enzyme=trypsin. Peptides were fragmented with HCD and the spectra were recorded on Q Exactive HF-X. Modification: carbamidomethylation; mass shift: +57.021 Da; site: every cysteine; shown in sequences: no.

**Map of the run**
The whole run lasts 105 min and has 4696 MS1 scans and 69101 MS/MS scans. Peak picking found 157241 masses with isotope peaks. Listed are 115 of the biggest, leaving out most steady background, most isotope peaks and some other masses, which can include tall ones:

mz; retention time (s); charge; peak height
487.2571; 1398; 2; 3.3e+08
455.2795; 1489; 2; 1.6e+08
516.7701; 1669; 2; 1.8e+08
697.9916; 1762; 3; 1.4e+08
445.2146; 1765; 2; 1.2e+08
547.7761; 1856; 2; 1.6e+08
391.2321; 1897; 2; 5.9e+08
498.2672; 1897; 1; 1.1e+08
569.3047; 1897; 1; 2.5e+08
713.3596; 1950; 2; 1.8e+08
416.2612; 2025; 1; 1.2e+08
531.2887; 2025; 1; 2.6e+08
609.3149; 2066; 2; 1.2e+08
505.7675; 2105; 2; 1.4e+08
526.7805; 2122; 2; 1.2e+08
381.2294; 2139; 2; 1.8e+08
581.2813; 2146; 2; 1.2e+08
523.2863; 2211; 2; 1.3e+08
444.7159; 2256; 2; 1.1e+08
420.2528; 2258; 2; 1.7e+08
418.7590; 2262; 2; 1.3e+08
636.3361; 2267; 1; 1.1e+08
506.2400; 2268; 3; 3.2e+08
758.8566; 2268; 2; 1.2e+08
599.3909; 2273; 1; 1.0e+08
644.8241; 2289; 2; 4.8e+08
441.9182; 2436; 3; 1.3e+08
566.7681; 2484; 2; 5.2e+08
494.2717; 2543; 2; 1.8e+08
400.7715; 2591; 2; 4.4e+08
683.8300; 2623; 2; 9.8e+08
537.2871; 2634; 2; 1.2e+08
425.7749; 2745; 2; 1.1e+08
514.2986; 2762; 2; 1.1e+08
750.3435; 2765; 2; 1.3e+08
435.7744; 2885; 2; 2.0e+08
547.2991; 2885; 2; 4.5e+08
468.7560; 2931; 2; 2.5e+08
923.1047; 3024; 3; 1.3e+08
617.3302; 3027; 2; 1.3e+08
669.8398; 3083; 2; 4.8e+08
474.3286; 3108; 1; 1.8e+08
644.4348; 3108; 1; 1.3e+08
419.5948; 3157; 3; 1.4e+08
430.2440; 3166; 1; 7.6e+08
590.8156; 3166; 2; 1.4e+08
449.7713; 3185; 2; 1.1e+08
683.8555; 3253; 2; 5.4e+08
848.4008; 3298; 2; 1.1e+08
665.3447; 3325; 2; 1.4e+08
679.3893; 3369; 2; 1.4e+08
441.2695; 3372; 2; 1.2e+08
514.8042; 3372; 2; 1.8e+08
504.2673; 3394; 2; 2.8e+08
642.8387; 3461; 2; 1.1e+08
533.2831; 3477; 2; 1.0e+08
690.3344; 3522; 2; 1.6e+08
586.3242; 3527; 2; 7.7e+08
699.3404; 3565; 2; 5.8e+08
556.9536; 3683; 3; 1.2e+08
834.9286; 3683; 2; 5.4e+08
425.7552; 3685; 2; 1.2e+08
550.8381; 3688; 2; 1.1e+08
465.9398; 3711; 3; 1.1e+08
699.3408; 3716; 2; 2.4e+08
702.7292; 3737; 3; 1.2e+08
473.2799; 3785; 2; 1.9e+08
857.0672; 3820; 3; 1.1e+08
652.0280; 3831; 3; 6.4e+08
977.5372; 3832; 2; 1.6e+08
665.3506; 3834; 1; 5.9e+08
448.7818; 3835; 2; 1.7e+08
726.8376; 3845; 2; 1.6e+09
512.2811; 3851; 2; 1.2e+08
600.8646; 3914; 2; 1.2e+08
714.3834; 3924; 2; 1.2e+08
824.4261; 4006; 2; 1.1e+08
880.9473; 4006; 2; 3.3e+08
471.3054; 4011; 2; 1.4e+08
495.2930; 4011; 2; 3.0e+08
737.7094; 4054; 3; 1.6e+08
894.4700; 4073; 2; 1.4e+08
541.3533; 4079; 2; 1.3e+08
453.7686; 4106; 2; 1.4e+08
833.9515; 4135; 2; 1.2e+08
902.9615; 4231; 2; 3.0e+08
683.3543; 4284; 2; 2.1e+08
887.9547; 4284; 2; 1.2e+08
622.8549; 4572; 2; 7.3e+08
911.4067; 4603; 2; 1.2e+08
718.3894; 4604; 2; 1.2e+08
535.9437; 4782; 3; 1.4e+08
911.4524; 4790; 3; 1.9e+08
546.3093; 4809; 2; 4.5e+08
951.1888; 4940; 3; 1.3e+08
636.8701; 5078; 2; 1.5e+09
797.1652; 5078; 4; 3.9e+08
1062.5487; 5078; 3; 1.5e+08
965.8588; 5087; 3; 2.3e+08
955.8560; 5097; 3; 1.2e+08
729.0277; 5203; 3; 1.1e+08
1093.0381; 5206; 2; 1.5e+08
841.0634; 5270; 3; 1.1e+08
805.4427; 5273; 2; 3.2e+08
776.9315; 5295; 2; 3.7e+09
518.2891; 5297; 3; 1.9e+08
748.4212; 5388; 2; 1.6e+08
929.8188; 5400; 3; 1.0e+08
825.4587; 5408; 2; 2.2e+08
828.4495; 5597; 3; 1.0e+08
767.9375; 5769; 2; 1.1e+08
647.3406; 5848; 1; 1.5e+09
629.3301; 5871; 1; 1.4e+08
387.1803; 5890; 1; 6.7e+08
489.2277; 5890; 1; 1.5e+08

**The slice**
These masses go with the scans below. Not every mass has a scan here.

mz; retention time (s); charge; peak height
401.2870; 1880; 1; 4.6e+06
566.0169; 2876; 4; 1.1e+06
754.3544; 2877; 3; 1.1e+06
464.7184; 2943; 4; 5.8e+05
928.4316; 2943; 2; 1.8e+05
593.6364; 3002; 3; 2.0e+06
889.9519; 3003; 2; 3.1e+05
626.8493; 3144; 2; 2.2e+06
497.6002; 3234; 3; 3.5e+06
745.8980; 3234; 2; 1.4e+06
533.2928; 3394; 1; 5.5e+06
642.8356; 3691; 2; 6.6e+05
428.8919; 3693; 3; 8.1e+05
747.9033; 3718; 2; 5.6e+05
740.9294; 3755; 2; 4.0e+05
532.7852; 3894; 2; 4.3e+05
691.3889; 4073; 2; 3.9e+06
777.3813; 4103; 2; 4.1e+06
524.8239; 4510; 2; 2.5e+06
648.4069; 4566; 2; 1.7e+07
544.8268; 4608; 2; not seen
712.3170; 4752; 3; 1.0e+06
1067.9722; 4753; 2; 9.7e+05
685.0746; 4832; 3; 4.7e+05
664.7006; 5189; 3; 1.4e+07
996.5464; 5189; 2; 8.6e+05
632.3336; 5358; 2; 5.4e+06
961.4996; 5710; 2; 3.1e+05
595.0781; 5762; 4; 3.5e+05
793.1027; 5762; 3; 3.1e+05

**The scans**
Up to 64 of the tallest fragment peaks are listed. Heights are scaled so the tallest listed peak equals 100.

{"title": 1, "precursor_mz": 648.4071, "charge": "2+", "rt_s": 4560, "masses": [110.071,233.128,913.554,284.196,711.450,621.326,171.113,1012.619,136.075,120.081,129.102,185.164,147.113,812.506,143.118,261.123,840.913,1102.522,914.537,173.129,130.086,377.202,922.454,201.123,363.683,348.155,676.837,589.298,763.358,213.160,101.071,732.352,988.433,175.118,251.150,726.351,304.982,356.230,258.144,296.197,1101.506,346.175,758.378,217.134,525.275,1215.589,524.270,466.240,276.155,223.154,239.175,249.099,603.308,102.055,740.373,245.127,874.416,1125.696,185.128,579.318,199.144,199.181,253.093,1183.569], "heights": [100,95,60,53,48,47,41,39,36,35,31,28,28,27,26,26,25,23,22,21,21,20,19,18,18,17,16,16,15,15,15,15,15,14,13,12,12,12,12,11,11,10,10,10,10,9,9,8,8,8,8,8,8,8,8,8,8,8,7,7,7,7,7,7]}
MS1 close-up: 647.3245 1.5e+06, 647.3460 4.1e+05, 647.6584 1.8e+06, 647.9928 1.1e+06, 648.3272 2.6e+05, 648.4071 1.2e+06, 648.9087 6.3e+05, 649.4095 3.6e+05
Possible identities:
  AVIVTTPVNILR [secure, 99%]
Peaks accounted for: 143.118: a2, 171.113: b2, 175.118: y1, 284.196: b3, 356.230: y6^2, 711.450: y6, 812.506: y7, 913.554: y8, 1012.619: y9, 1125.696: y10

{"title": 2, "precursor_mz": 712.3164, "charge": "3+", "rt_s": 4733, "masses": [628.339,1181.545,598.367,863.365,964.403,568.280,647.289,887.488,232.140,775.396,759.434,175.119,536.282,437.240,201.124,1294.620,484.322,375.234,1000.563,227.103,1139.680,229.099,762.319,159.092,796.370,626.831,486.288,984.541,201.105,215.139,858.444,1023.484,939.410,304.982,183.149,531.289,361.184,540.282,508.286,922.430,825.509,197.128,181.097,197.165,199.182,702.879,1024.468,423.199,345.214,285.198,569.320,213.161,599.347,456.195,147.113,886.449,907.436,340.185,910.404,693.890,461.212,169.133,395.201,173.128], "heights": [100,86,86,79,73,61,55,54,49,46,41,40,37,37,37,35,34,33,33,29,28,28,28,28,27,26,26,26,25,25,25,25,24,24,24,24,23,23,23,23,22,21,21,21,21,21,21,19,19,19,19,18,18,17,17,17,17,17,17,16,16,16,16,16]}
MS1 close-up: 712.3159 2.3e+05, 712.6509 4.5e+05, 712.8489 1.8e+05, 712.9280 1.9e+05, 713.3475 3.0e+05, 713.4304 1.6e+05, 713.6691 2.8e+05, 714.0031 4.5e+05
Possible identities:
  MPPEIPMNNFTTDWNDGR [secure, 99%]
Peaks accounted for: 159.092: immonium W, 175.119: y1, 201.105: a2, 229.099: b2, 232.140: y2, 340.185: internal PEI, 437.240: internal PPEI, 461.212: y4, 540.282: a5, 568.280: b5, 647.289: y5, 762.319: y6, 796.370: b7, 863.365: y7, 910.404: b8, 964.403: y8, 1024.468: b9

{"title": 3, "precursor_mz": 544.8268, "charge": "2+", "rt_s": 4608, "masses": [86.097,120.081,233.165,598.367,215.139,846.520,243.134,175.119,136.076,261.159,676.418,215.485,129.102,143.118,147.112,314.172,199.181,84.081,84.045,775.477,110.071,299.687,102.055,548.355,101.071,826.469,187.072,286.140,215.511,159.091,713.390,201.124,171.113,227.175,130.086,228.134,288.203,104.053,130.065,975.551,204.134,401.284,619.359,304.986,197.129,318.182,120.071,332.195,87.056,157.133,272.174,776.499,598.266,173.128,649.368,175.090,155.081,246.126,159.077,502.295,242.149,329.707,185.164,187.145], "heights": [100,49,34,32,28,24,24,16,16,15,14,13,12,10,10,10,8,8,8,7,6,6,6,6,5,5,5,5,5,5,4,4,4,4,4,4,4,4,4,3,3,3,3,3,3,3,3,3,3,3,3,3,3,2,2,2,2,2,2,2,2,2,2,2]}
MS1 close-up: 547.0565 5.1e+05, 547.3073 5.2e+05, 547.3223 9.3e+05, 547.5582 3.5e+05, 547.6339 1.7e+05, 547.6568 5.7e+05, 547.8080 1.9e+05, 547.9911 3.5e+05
Possible identities:
  LEAVQFILR [secure, 99%]
Peaks accounted for: 84.045: immonium E-H2O, 86.097: immonium L/I, 101.071: immonium Q, 102.055: immonium E, 120.081: immonium F, 143.118: internal AV-CO, 171.113: internal AV, 175.119: y1, 199.181: internal IL-CO, 215.139: a2, 227.175: internal IL, 228.134: internal VQ, 233.165: internal FI-CO, 243.134: b2, 261.159: internal FI, 288.203: y2, 314.172: b3, 401.284: y3, 548.355: y4, 676.418: y5, 775.477: y6, 846.520: y7, 975.551: y8

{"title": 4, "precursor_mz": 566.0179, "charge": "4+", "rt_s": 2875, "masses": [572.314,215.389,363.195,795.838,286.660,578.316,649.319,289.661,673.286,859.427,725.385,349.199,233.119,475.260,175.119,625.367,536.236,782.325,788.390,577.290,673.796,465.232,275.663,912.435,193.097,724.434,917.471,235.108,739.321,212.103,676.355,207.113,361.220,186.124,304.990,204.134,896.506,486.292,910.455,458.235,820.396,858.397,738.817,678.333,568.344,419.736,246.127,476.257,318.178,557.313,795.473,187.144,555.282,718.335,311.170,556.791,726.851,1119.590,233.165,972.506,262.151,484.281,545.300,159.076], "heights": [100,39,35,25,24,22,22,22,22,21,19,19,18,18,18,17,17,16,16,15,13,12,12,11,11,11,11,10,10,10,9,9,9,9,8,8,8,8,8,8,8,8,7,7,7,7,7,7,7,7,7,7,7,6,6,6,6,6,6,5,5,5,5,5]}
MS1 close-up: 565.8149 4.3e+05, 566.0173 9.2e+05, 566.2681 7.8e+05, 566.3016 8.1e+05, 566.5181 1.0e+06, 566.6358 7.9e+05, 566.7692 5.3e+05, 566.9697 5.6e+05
Possible identities:
  KYEDICPSTHNMNVPNVSR [secure, 99%]
Peaks accounted for: 175.119: y1, 262.151: y2, 286.660: y5^2, 311.170: internal NVP, 361.220: y3, 458.235: y4-NH3, 475.260: y4, 536.236: b4, 555.282: y5-NH3, 572.314: y5, 649.319: b5, 678.333: y12^2, 718.335: y13-NH3^2, 726.851: y13^2, 738.817: b12^2, 739.321: b12^2+i, 795.838: b13^2

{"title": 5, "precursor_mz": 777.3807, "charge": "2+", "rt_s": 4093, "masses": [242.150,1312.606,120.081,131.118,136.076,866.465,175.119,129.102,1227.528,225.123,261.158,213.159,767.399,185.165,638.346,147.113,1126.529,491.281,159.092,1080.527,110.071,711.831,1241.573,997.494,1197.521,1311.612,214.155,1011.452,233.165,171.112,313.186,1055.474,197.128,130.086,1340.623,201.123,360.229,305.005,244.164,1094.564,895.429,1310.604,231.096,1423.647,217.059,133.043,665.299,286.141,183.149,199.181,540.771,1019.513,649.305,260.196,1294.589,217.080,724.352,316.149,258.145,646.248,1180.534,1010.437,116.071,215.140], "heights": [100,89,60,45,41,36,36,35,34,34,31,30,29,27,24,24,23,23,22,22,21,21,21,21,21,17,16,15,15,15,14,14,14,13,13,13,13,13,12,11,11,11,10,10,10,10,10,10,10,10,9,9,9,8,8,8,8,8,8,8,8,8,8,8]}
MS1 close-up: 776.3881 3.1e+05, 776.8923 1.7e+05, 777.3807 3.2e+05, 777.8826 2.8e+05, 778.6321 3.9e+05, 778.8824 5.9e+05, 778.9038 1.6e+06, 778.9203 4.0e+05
Possible identities:
  IQADEMVEFSSGLK [secure, 99%]
Peaks accounted for: 120.081: immonium F, 129.102: y1-H2O, 130.086: y1-NH3, 147.113: y1, 171.112: internal GL, 214.155: a2, 225.123: b2-NH3, 242.150: b2, 258.145: internal SGL, 260.196: y2, 313.186: b3, 491.281: y5, 638.346: y6, 711.831: y13-H2O^2, 767.399: y7, 866.465: y8, 997.494: y9, 1126.529: y10, 1241.573: y11, 1294.589: y12-H2O, 1312.606: y12, 1423.647: y13-NH3

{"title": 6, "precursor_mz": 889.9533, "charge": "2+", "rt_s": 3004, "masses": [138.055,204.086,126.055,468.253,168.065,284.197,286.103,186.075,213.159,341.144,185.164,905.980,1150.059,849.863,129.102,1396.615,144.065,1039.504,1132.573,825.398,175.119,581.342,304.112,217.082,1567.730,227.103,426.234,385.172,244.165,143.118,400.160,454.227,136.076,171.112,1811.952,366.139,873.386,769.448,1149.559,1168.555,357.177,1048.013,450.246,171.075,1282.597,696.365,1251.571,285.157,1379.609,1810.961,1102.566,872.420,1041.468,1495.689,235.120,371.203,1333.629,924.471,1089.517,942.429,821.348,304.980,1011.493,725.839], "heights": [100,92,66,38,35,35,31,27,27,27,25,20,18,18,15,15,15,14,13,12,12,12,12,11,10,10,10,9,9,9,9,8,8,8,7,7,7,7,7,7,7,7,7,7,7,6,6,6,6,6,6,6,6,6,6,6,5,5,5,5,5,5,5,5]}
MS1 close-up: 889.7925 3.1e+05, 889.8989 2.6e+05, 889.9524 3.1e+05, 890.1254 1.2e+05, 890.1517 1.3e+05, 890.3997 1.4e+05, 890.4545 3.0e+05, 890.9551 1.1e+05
Possible identities:
  VIAVNNEDVEDLPHSK [secure, 99%]
Peaks accounted for: 129.102: y1-H2O, 185.164: a2, 213.159: b2, 284.197: b3, 285.157: internal AVN, 371.203: y3, 450.246: y4-H2O, 454.227: y8-NH3^2, 468.253: y4, 581.342: y5, 696.365: y6, 825.398: y7, 924.471: y8, 1039.504: y9, 1168.555: y10, 1282.597: y11, 1379.609: y12-NH3, 1396.615: y12, 1495.689: y13

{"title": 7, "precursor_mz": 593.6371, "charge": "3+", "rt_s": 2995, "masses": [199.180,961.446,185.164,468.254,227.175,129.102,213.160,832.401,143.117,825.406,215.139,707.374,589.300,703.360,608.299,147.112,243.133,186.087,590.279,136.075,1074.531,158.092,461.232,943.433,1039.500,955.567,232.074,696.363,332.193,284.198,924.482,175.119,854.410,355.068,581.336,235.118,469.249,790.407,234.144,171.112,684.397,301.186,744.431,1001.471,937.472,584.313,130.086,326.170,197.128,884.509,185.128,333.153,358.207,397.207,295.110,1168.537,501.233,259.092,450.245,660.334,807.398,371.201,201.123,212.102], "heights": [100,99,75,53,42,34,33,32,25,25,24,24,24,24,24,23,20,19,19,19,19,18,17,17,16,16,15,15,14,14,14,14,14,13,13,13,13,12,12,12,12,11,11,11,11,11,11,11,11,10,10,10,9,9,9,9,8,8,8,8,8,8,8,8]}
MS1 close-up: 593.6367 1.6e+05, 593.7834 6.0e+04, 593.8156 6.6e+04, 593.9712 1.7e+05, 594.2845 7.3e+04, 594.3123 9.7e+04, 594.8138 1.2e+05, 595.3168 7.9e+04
The same neutral mass as scan 6, in a different charge state and at about the same time. Recurring here: scan 6's y3, y4, y5, y6, y7, y8, y9 and y10.
Possible identities:
  VIAVNNEDVEDLPHSK [secure, 99%]
Peaks accounted for: 129.102: y1-H2O, 130.086: y1-NH3, 147.112: y1, 185.164: a2, 213.160: b2, 234.144: y2, 284.198: b3, 326.170: internal DLP, 371.201: y3, 450.245: y4-H2O, 468.254: y4, 581.336: y5, 696.363: y6, 807.398: y7-H2O, 825.406: y7, 924.482: y8, 937.472: b9-NH3, 1039.500: y9, 1168.537: y10

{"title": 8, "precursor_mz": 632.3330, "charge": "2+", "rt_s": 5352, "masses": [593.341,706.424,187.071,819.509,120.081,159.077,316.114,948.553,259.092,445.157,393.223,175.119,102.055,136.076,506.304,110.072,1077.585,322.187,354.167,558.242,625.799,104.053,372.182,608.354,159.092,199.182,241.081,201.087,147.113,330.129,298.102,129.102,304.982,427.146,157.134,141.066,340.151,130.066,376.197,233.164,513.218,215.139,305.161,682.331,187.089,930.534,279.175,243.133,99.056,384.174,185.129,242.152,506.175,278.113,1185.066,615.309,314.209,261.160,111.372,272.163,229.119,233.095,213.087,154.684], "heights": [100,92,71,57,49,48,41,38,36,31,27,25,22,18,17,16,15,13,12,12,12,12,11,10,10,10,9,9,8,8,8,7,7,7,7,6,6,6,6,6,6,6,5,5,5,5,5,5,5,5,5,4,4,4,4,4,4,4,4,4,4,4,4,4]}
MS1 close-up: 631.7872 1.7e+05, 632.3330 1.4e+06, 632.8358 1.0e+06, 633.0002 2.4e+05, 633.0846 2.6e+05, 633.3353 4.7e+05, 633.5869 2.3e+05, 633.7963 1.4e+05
Possible identities:
  DAEELLSIAFR [secure, 99%]
Peaks accounted for: 102.055: immonium E, 120.081: immonium F, 157.134: internal IA-CO, 159.077: a2, 175.119: y1, 185.129: internal IA, 187.071: b2, 201.087: internal AE, 215.139: internal EL-CO, 241.081: internal EE-H2O, 243.133: internal EL, 259.092: internal EE, 272.163: internal SIA, 298.102: b3-H2O, 305.161: y2-NH3, 314.209: internal LLS, 316.114: b3, 322.187: y2, 330.129: internal AEE, 376.197: y3-NH3, 393.223: y3, 427.146: b4-H2O, 445.157: b4, 506.304: y4, 558.242: b5, 593.341: y5, 706.424: y6, 819.509: y7, 930.534: y8-H2O, 948.553: y8, 1077.585: y9

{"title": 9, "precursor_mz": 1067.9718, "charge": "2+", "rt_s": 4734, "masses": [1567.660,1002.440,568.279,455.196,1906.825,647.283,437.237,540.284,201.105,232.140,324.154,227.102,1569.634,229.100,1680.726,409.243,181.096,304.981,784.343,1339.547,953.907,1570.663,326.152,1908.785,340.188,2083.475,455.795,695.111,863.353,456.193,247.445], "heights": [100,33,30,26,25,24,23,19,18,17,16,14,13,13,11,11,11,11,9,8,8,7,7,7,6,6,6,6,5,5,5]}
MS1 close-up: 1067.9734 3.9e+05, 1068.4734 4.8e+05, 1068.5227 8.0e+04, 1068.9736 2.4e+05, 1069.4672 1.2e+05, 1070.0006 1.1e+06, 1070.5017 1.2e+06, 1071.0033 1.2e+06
The same neutral mass as scan 2, at another charge and at about the same time. The peaks in common include scan 2's b2, b5, y2, y5 and y7.
Possible identities:
  MPPEIPMNNFTTDWNDGR [secure, 99%]
Peaks accounted for: 201.105: a2, 227.102: internal PE, 229.100: b2, 232.140: y2, 324.154: internal PPE, 326.152: b3, 340.188: internal PEI, 437.237: internal PPEI, 455.196: b4, 540.284: a5, 568.279: b5, 647.283: y5, 784.343: y13^2, 863.353: y7, 953.907: y16^2, 1002.440: y17^2, 1339.547: y11, 1567.660: y13, 1680.726: y14, 1906.825: y16

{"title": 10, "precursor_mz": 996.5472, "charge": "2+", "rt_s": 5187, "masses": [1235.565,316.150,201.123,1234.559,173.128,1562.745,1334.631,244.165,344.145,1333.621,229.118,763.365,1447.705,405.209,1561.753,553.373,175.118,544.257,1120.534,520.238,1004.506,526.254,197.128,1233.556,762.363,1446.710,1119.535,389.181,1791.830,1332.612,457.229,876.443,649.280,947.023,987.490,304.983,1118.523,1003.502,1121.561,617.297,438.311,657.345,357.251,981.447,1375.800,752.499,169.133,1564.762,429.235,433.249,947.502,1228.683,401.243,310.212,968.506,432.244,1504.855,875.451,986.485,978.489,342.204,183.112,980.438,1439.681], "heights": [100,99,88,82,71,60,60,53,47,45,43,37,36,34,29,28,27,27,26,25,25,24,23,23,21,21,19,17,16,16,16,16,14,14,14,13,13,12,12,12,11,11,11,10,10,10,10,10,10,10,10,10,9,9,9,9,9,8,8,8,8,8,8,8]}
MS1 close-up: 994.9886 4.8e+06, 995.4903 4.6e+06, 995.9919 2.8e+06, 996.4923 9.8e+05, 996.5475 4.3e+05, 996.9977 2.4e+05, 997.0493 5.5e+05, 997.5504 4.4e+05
Possible identities:
  VPYQEFTDFLAKPVLPK [probable, 90%]
Peaks accounted for: 169.133: a2, 197.128: b2, 244.165: y2, 357.251: y3, 438.311: y4-H2O, 553.373: y5, 617.297: b5, 752.499: y7, 947.023: y16^2, 980.438: b8, 1375.800: y12, 1504.855: y13

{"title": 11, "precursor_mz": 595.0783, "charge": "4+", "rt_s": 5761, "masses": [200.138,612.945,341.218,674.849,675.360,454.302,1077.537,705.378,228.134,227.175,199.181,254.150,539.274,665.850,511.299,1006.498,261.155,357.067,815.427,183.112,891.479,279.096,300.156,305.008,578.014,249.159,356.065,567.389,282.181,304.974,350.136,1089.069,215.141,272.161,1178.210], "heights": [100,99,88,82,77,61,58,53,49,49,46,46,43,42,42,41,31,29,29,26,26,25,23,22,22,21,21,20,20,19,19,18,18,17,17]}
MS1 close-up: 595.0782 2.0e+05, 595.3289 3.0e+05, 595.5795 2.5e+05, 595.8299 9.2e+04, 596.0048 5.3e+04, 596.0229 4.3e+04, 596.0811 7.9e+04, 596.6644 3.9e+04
Possible identities:
  NLLILYDAIGTLADSVGHHLNK [secure, 99%]
Peaks accounted for: 199.181: internal LL-CO, 200.138: a2, 215.141: internal TL, 227.175: internal LL, 228.134: b2, 254.150: internal IGT-H2O, 261.155: y2, 272.161: internal IGT, 279.096: internal YD, 300.156: internal DAI, 341.218: b3, 350.136: internal YDA, 454.302: b4, 511.299: y4, 539.274: y10^2, 567.389: b5, 665.850: y13-H2O^2, 674.849: y13^2, 705.378: y6, 815.427: y16-H2O^2, 891.479: y8, 1006.498: y9, 1077.537: y10

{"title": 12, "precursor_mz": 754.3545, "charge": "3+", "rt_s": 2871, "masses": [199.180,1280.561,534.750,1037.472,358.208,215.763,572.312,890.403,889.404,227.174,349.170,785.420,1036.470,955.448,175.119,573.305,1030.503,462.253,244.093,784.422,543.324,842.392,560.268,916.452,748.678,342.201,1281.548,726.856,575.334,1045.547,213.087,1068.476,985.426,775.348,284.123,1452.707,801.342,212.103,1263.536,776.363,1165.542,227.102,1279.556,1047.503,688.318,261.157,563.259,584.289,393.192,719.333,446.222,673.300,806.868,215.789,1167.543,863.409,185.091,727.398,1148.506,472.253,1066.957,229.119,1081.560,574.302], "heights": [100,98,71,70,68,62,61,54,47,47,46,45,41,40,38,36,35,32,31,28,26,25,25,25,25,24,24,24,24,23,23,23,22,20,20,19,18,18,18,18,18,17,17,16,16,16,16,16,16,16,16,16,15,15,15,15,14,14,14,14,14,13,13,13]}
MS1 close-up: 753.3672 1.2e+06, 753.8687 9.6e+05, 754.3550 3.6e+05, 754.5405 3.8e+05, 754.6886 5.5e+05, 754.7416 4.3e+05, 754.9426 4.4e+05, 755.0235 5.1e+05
The same neutral mass as scan 4, at another charge and at about the same time. Shared peaks include scan 4's y1, y5 and y13^2.
Possible identities:
  KYEDICPSTHNMNVPNVSR [secure, 99%]
Peaks accounted for: 175.119: y1, 572.312: y5, 584.289: y10^2, 673.300: b11^2, 726.856: y13^2, 748.678: precursor-NH3^3, 785.420: y7, 806.868: y14^2, 863.409: y15^2, 916.452: y8, 1030.503: y9, 1066.957: y18^2, 1452.707: y13
Apparently also in the isolation window: ILDQFNSDTNPNK, charge 2, m/z 753.37; its peaks: 227.174: b2, 261.157: y2, 342.201: b3, 358.208: y3, 472.253: y4, 889.404: y8, 1036.470: y9, 1279.556: y11

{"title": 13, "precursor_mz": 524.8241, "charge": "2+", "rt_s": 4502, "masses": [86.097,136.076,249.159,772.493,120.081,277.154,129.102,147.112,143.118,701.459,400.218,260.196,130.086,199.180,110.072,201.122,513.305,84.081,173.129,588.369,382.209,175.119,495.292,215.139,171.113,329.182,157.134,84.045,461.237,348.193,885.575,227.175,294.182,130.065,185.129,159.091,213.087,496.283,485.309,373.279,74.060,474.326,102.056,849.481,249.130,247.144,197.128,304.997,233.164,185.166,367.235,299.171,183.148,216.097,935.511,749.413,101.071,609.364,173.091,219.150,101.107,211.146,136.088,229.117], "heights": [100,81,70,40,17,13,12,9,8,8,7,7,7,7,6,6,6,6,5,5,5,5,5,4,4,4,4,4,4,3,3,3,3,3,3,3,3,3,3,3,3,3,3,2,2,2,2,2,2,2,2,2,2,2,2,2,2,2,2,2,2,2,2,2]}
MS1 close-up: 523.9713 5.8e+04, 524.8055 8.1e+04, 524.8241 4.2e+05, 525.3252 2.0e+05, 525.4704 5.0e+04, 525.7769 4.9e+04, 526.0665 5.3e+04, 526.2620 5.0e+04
Possible identities:
  YIALNTLLK [secure, 99%]
Peaks accounted for: 74.060: immonium T, 84.081: immonium K-NH3, 86.097: immonium L/I, 101.107: immonium K, 129.102: y1-H2O, 130.086: y1-NH3, 136.076: immonium Y, 147.112: y1, 157.134: internal IA-CO, 185.129: internal IA, 197.128: internal TL-H2O, 199.180: internal LL-CO, 215.139: internal TL, 216.097: internal NT, 227.175: internal LL, 249.159: a2, 260.196: y2, 277.154: b2, 299.171: internal ALN, 329.182: internal LNT, 348.193: b3, 373.279: y3, 400.218: internal ALNT, 474.326: y4, 588.369: y5, 701.459: y6, 772.493: y7, 885.575: y8

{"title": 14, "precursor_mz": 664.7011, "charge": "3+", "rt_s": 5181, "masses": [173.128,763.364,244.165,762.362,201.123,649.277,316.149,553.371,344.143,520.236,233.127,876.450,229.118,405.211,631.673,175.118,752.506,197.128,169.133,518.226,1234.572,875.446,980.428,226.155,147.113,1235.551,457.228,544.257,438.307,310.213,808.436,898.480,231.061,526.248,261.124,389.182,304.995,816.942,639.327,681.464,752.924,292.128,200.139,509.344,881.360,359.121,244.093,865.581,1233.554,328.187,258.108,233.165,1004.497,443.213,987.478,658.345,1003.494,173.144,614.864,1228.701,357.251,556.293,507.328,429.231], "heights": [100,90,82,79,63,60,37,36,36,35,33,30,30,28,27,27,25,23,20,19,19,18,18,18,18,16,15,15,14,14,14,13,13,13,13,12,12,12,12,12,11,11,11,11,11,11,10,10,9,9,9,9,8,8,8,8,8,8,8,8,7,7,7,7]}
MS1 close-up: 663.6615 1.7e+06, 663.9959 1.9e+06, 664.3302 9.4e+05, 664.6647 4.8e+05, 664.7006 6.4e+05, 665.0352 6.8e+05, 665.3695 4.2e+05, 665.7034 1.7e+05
Same neutral mass as scan 10, at another charge and at about the same time. The peaks in common include that scan's b2, b8, y2, y3, y5 and y7.
Possible identities:
  VPYQEFTDFLAKPVLPK [secure, 99%]
Peaks accounted for: 147.113: y1, 169.133: a2, 197.128: b2, 226.155: y2-H2O, 244.165: y2, 310.213: internal PVL, 357.251: y3, 389.182: internal PYQ, 438.307: y4-H2O, 518.226: internal PYQE, 553.371: y5, 614.864: y11^2, 631.673: y16^3, 681.464: y6, 752.506: y7, 752.924: y13^2, 808.436: y14-NH3^2, 816.942: y14^2, 865.581: y8, 898.480: y15^2, 980.428: b8

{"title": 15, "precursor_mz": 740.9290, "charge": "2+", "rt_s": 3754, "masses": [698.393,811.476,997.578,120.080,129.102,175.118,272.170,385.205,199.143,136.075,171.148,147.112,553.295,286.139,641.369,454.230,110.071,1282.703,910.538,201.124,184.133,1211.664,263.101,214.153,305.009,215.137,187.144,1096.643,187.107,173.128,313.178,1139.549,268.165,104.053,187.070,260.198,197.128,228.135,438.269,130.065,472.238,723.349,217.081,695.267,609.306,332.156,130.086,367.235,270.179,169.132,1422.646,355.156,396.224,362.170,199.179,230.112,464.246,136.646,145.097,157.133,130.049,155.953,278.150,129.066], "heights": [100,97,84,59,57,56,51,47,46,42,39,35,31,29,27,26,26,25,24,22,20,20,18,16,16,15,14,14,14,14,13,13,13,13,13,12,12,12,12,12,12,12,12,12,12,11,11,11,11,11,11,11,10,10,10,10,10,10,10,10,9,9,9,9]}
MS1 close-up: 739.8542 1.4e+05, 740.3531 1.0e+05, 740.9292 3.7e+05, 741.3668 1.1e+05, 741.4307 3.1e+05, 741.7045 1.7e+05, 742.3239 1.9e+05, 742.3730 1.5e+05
Possible identities: no confident match

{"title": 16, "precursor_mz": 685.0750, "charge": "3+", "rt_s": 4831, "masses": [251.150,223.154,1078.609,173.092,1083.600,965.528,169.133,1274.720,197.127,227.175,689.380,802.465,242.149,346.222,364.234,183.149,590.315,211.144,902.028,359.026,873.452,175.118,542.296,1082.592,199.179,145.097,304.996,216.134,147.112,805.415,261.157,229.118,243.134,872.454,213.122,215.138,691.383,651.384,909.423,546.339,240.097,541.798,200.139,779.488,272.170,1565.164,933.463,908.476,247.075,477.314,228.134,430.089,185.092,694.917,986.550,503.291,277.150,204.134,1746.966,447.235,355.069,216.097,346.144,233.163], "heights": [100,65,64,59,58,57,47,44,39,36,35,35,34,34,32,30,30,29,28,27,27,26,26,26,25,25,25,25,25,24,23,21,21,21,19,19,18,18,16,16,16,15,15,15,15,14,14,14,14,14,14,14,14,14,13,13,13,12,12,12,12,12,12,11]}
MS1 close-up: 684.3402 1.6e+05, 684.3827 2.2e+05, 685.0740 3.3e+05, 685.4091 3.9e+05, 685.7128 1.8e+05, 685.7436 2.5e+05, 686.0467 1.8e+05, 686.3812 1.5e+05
Possible identities:
  HLLLSSKPVIYLVNLSEK [secure, 99%]
Peaks accounted for: 147.112: y1, 169.133: internal PV-CO, 173.092: y3-H2O^2, 197.127: internal PV, 199.179: internal LL-CO, 200.139: internal NL-CO, 216.134: internal SK, 223.154: a2, 227.175: internal LL, 228.134: internal NL, 251.150: b2, 346.222: b3-H2O, 364.234: b3, 477.314: b4, 546.339: b5-H2O, 590.315: y5, 651.384: b6, 689.380: y6, 779.488: b7, 802.465: y7, 902.028: y16^2, 965.528: y8, 1078.609: y9, 1274.720: y11

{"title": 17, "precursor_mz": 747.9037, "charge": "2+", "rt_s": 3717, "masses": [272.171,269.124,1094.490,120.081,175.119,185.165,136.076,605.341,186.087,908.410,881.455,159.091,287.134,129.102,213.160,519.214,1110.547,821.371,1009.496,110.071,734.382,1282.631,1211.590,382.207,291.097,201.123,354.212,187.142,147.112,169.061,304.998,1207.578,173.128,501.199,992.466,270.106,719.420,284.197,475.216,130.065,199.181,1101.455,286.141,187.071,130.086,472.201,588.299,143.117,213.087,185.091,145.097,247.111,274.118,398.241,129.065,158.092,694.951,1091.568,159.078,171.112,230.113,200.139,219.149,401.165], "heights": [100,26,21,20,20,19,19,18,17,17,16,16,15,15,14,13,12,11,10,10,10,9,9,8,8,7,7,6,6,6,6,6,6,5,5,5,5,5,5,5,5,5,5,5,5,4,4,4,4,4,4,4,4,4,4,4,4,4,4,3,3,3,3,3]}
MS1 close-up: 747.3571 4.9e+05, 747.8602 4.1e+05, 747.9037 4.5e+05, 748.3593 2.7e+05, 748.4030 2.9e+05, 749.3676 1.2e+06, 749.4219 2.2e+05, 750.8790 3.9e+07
Possible identities:
  VLATTQFEPVYAR [secure, 99%]
Peaks accounted for: 120.081: immonium F, 136.076: immonium Y, 158.092: y1-NH3, 175.119: y1, 185.165: a2, 213.160: b2, 284.197: b3, 605.341: y5, 734.382: y6, 881.455: y7, 992.466: y8-NH3, 1009.496: y8, 1110.547: y9, 1211.590: y10, 1282.631: y11

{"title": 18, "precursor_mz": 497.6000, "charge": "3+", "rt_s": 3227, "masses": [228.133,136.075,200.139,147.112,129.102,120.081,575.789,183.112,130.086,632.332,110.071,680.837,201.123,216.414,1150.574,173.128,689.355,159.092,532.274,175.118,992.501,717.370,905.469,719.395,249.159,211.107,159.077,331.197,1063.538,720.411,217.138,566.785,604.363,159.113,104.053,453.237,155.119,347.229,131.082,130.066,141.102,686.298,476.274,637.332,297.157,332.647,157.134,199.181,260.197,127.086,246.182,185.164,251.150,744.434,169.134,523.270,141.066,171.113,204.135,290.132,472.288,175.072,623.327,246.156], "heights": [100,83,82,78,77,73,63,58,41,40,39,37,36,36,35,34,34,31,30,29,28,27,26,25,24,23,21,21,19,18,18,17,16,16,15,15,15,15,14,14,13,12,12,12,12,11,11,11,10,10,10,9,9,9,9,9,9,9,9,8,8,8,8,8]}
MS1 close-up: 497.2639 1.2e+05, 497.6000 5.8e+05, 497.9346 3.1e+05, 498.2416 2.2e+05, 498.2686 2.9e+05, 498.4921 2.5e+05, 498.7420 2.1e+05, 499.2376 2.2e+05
Possible identities:
  INLSASWDKETVK [secure, 99%]
Peaks accounted for: 129.102: y1-H2O, 130.086: y1-NH3, 131.082: internal SA-CO, 141.066: internal SA-H2O, 147.112: y1, 159.077: internal SA, 159.092: immonium W, 173.128: internal LS-CO, 183.112: internal LS-H2O, 200.139: a2, 201.123: internal LS, 211.107: b2-NH3, 228.133: b2, 246.182: y2, 347.229: y3, 453.237: y7^2, 476.274: y4, 523.270: y9-H2O^2, 532.274: y9^2, 566.785: y10-H2O^2, 575.789: y10^2, 604.363: y5, 623.327: y11-H2O^2, 632.332: y11^2, 680.837: y12-NH3^2, 689.355: y12^2, 719.395: y6, 905.469: y7, 992.501: y8, 1063.538: y9, 1150.574: y10

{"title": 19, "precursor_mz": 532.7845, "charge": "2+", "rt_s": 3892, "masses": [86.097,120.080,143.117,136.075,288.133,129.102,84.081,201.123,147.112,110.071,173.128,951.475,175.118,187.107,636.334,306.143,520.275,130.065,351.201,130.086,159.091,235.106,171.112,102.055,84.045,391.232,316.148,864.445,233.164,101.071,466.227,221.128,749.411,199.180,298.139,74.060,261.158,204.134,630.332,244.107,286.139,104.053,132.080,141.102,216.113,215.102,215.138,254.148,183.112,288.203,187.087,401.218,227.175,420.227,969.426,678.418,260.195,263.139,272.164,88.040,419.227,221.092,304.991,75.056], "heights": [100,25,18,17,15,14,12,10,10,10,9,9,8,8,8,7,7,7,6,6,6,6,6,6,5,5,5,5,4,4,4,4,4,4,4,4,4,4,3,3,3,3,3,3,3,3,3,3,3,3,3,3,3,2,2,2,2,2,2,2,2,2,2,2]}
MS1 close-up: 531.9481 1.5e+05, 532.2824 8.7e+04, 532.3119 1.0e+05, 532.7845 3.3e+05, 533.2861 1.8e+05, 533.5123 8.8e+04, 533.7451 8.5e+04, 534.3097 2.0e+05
Possible identities:
  ISDLGIDFGK [secure, 99%]
Peaks accounted for: 84.081: immonium K-NH3, 86.097: immonium L/I, 88.040: immonium D, 120.080: immonium F, 129.102: y1-H2O, 130.086: y1-NH3, 143.117: internal LG-CO, 147.112: y1, 171.112: internal LG, 173.128: a2, 183.112: b2-H2O, 187.107: y2-NH3, 201.123: b2, 204.134: y2, 286.139: internal DLG, 298.139: b3-H2O, 316.148: b3, 351.201: y3, 466.227: y4, 636.334: y6, 749.411: y7, 864.445: y8, 951.475: y9

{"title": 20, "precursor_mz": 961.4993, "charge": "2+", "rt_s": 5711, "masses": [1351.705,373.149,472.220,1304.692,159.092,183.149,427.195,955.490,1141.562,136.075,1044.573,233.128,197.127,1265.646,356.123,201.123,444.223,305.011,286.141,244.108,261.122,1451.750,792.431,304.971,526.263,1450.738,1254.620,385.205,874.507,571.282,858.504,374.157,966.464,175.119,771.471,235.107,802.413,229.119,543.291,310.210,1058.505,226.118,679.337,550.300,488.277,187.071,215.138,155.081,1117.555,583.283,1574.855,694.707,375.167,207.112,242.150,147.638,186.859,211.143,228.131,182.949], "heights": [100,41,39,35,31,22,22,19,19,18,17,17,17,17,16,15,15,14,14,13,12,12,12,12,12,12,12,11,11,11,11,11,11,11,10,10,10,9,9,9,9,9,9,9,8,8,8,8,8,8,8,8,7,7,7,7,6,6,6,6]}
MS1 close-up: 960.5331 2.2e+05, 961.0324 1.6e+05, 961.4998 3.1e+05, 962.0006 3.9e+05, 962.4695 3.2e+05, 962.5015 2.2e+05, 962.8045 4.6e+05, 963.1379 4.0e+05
Possible identities:
  WGEVVPLWYLEQQFK [secure, 99%]
Peaks accounted for: 136.075: immonium Y, 159.092: immonium W, 244.108: b2, 286.141: internal GEV, 373.149: b3, 444.223: a4, 472.220: b4, 543.291: a5, 550.300: y4, 571.282: b5, 679.337: y5, 792.431: y6, 802.413: internal PLWYLE, 955.490: y7, 1141.562: y8, 1351.705: y10

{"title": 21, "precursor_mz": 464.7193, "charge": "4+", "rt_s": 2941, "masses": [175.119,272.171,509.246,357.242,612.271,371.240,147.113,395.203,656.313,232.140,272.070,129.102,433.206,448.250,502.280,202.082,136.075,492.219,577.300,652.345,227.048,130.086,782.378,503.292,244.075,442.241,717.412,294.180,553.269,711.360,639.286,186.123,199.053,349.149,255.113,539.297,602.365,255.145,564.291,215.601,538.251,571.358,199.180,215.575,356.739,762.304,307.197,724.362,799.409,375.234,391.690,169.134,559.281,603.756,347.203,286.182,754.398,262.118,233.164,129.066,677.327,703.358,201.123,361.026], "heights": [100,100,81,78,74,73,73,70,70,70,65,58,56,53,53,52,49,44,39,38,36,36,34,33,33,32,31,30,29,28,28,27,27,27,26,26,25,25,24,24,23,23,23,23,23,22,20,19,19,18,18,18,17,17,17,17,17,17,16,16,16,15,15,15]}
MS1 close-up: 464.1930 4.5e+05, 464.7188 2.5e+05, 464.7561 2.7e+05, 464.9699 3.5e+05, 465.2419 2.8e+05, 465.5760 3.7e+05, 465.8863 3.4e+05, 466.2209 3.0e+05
Possible identities:
  SNFICAHHAANMMVPR [probable, 90%]
Peaks accounted for: 175.119: y1, 186.123: y3^2, 202.082: b2, 255.145: y2-NH3, 272.171: y2, 349.149: b3, 371.240: y3, 502.280: y4, 603.756: b11-NH3^2, 612.271: b11^2

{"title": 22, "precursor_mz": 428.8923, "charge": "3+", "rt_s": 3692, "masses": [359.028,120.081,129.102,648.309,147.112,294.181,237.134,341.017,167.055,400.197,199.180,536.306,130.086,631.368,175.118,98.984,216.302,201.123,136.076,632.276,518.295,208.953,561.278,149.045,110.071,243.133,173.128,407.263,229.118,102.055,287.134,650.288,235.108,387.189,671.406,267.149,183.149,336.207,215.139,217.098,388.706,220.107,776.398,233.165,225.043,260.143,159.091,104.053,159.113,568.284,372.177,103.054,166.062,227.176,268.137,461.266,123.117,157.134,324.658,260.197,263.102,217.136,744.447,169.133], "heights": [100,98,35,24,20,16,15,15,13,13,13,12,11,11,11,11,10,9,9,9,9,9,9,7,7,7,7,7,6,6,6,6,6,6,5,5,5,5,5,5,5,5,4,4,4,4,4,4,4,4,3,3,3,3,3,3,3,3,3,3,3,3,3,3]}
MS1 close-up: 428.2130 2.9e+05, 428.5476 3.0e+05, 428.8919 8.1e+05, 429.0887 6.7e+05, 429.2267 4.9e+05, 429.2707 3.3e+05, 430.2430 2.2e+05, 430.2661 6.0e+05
Possible identities:
  VHYYSVELFK [secure, 98%]
Peaks accounted for: 102.055: immonium E, 110.071: immonium H, 120.081: immonium F, 129.102: y1-H2O, 130.086: y1-NH3, 136.076: immonium Y, 147.112: y1, 237.134: b2, 260.143: y4-NH3^2, 294.181: y2, 400.197: b3, 407.263: y3, 518.295: y4-H2O, 536.306: y4, 632.276: b5-H2O, 650.288: b5

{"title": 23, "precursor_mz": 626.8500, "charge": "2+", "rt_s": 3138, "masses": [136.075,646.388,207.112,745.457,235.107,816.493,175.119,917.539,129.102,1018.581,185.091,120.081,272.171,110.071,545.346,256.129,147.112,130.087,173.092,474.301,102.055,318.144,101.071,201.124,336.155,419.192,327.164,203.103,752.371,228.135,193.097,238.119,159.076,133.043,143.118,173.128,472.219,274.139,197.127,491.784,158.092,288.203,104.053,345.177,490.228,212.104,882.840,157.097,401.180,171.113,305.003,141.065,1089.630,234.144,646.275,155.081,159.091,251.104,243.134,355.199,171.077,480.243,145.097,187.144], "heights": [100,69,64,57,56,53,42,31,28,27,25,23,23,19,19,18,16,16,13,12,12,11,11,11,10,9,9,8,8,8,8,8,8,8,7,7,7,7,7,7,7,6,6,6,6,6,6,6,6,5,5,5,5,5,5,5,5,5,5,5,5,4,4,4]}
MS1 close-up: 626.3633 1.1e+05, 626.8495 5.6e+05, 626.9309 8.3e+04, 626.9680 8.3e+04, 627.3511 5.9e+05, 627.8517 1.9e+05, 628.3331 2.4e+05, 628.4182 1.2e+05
Possible identities:
  YATTAVTASVIR [secure, 99%]
Peaks accounted for: 136.075: immonium Y, 141.065: internal AS-H2O, 143.118: internal AV-CO, 145.097: internal AT-CO, 155.081: internal AT-H2O, 158.092: y1-NH3, 159.076: internal AS, 171.113: internal AV, 173.092: internal AT, 173.128: internal VT-CO, 175.119: y1, 185.091: internal TT-H2O, 201.124: internal VT, 203.103: internal TT, 207.112: a2, 235.107: b2, 256.129: internal ATT-H2O, 274.139: internal ATT, 288.203: y2, 318.144: b3-H2O, 336.155: b3, 345.177: internal ATTA, 419.192: b4-H2O, 474.301: y4, 490.228: b5-H2O, 545.346: y5, 646.388: y6, 745.457: y7, 816.493: y8, 917.539: y9, 1018.581: y10, 1089.630: y11

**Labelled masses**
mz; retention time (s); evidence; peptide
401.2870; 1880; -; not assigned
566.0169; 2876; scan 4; KYEDICPSTHNMNVPNVSR
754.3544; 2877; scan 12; KYEDICPSTHNMNVPNVSR
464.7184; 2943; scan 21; SNFICAHHAANMMVPR
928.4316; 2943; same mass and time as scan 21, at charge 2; SNFICAHHAANMMVPR
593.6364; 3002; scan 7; VIAVNNEDVEDLPHSK
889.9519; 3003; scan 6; VIAVNNEDVEDLPHSK
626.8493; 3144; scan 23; YATTAVTASVIR
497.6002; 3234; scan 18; INLSASWDKETVK
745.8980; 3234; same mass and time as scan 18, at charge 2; INLSASWDKETVK
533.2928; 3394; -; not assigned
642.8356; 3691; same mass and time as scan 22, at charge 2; VHYYSVELFK
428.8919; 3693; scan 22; VHYYSVELFK
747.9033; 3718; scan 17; VLATTQFEPVYAR
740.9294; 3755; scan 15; not assigned
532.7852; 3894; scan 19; ISDLGIDFGK
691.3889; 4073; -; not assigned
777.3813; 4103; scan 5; IQADEMVEFSSGLK
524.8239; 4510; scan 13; YIALNTLLK
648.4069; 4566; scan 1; AVIVTTPVNILR
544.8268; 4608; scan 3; LEAVQFILR
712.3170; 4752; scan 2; MPPEIPMNNFTTDWNDGR
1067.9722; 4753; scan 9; MPPEIPMNNFTTDWNDGR
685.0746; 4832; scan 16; HLLLSSKPVIYLVNLSEK
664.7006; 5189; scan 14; VPYQEFTDFLAKPVLPK
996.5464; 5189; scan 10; VPYQEFTDFLAKPVLPK
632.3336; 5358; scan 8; DAEELLSIAFR
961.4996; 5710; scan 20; WGEVVPLWYLEQQFK
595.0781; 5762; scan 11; NLLILYDAIGTLADSVGHHLNK
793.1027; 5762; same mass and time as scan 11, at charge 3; NLLILYDAIGTLADSVGHHLNK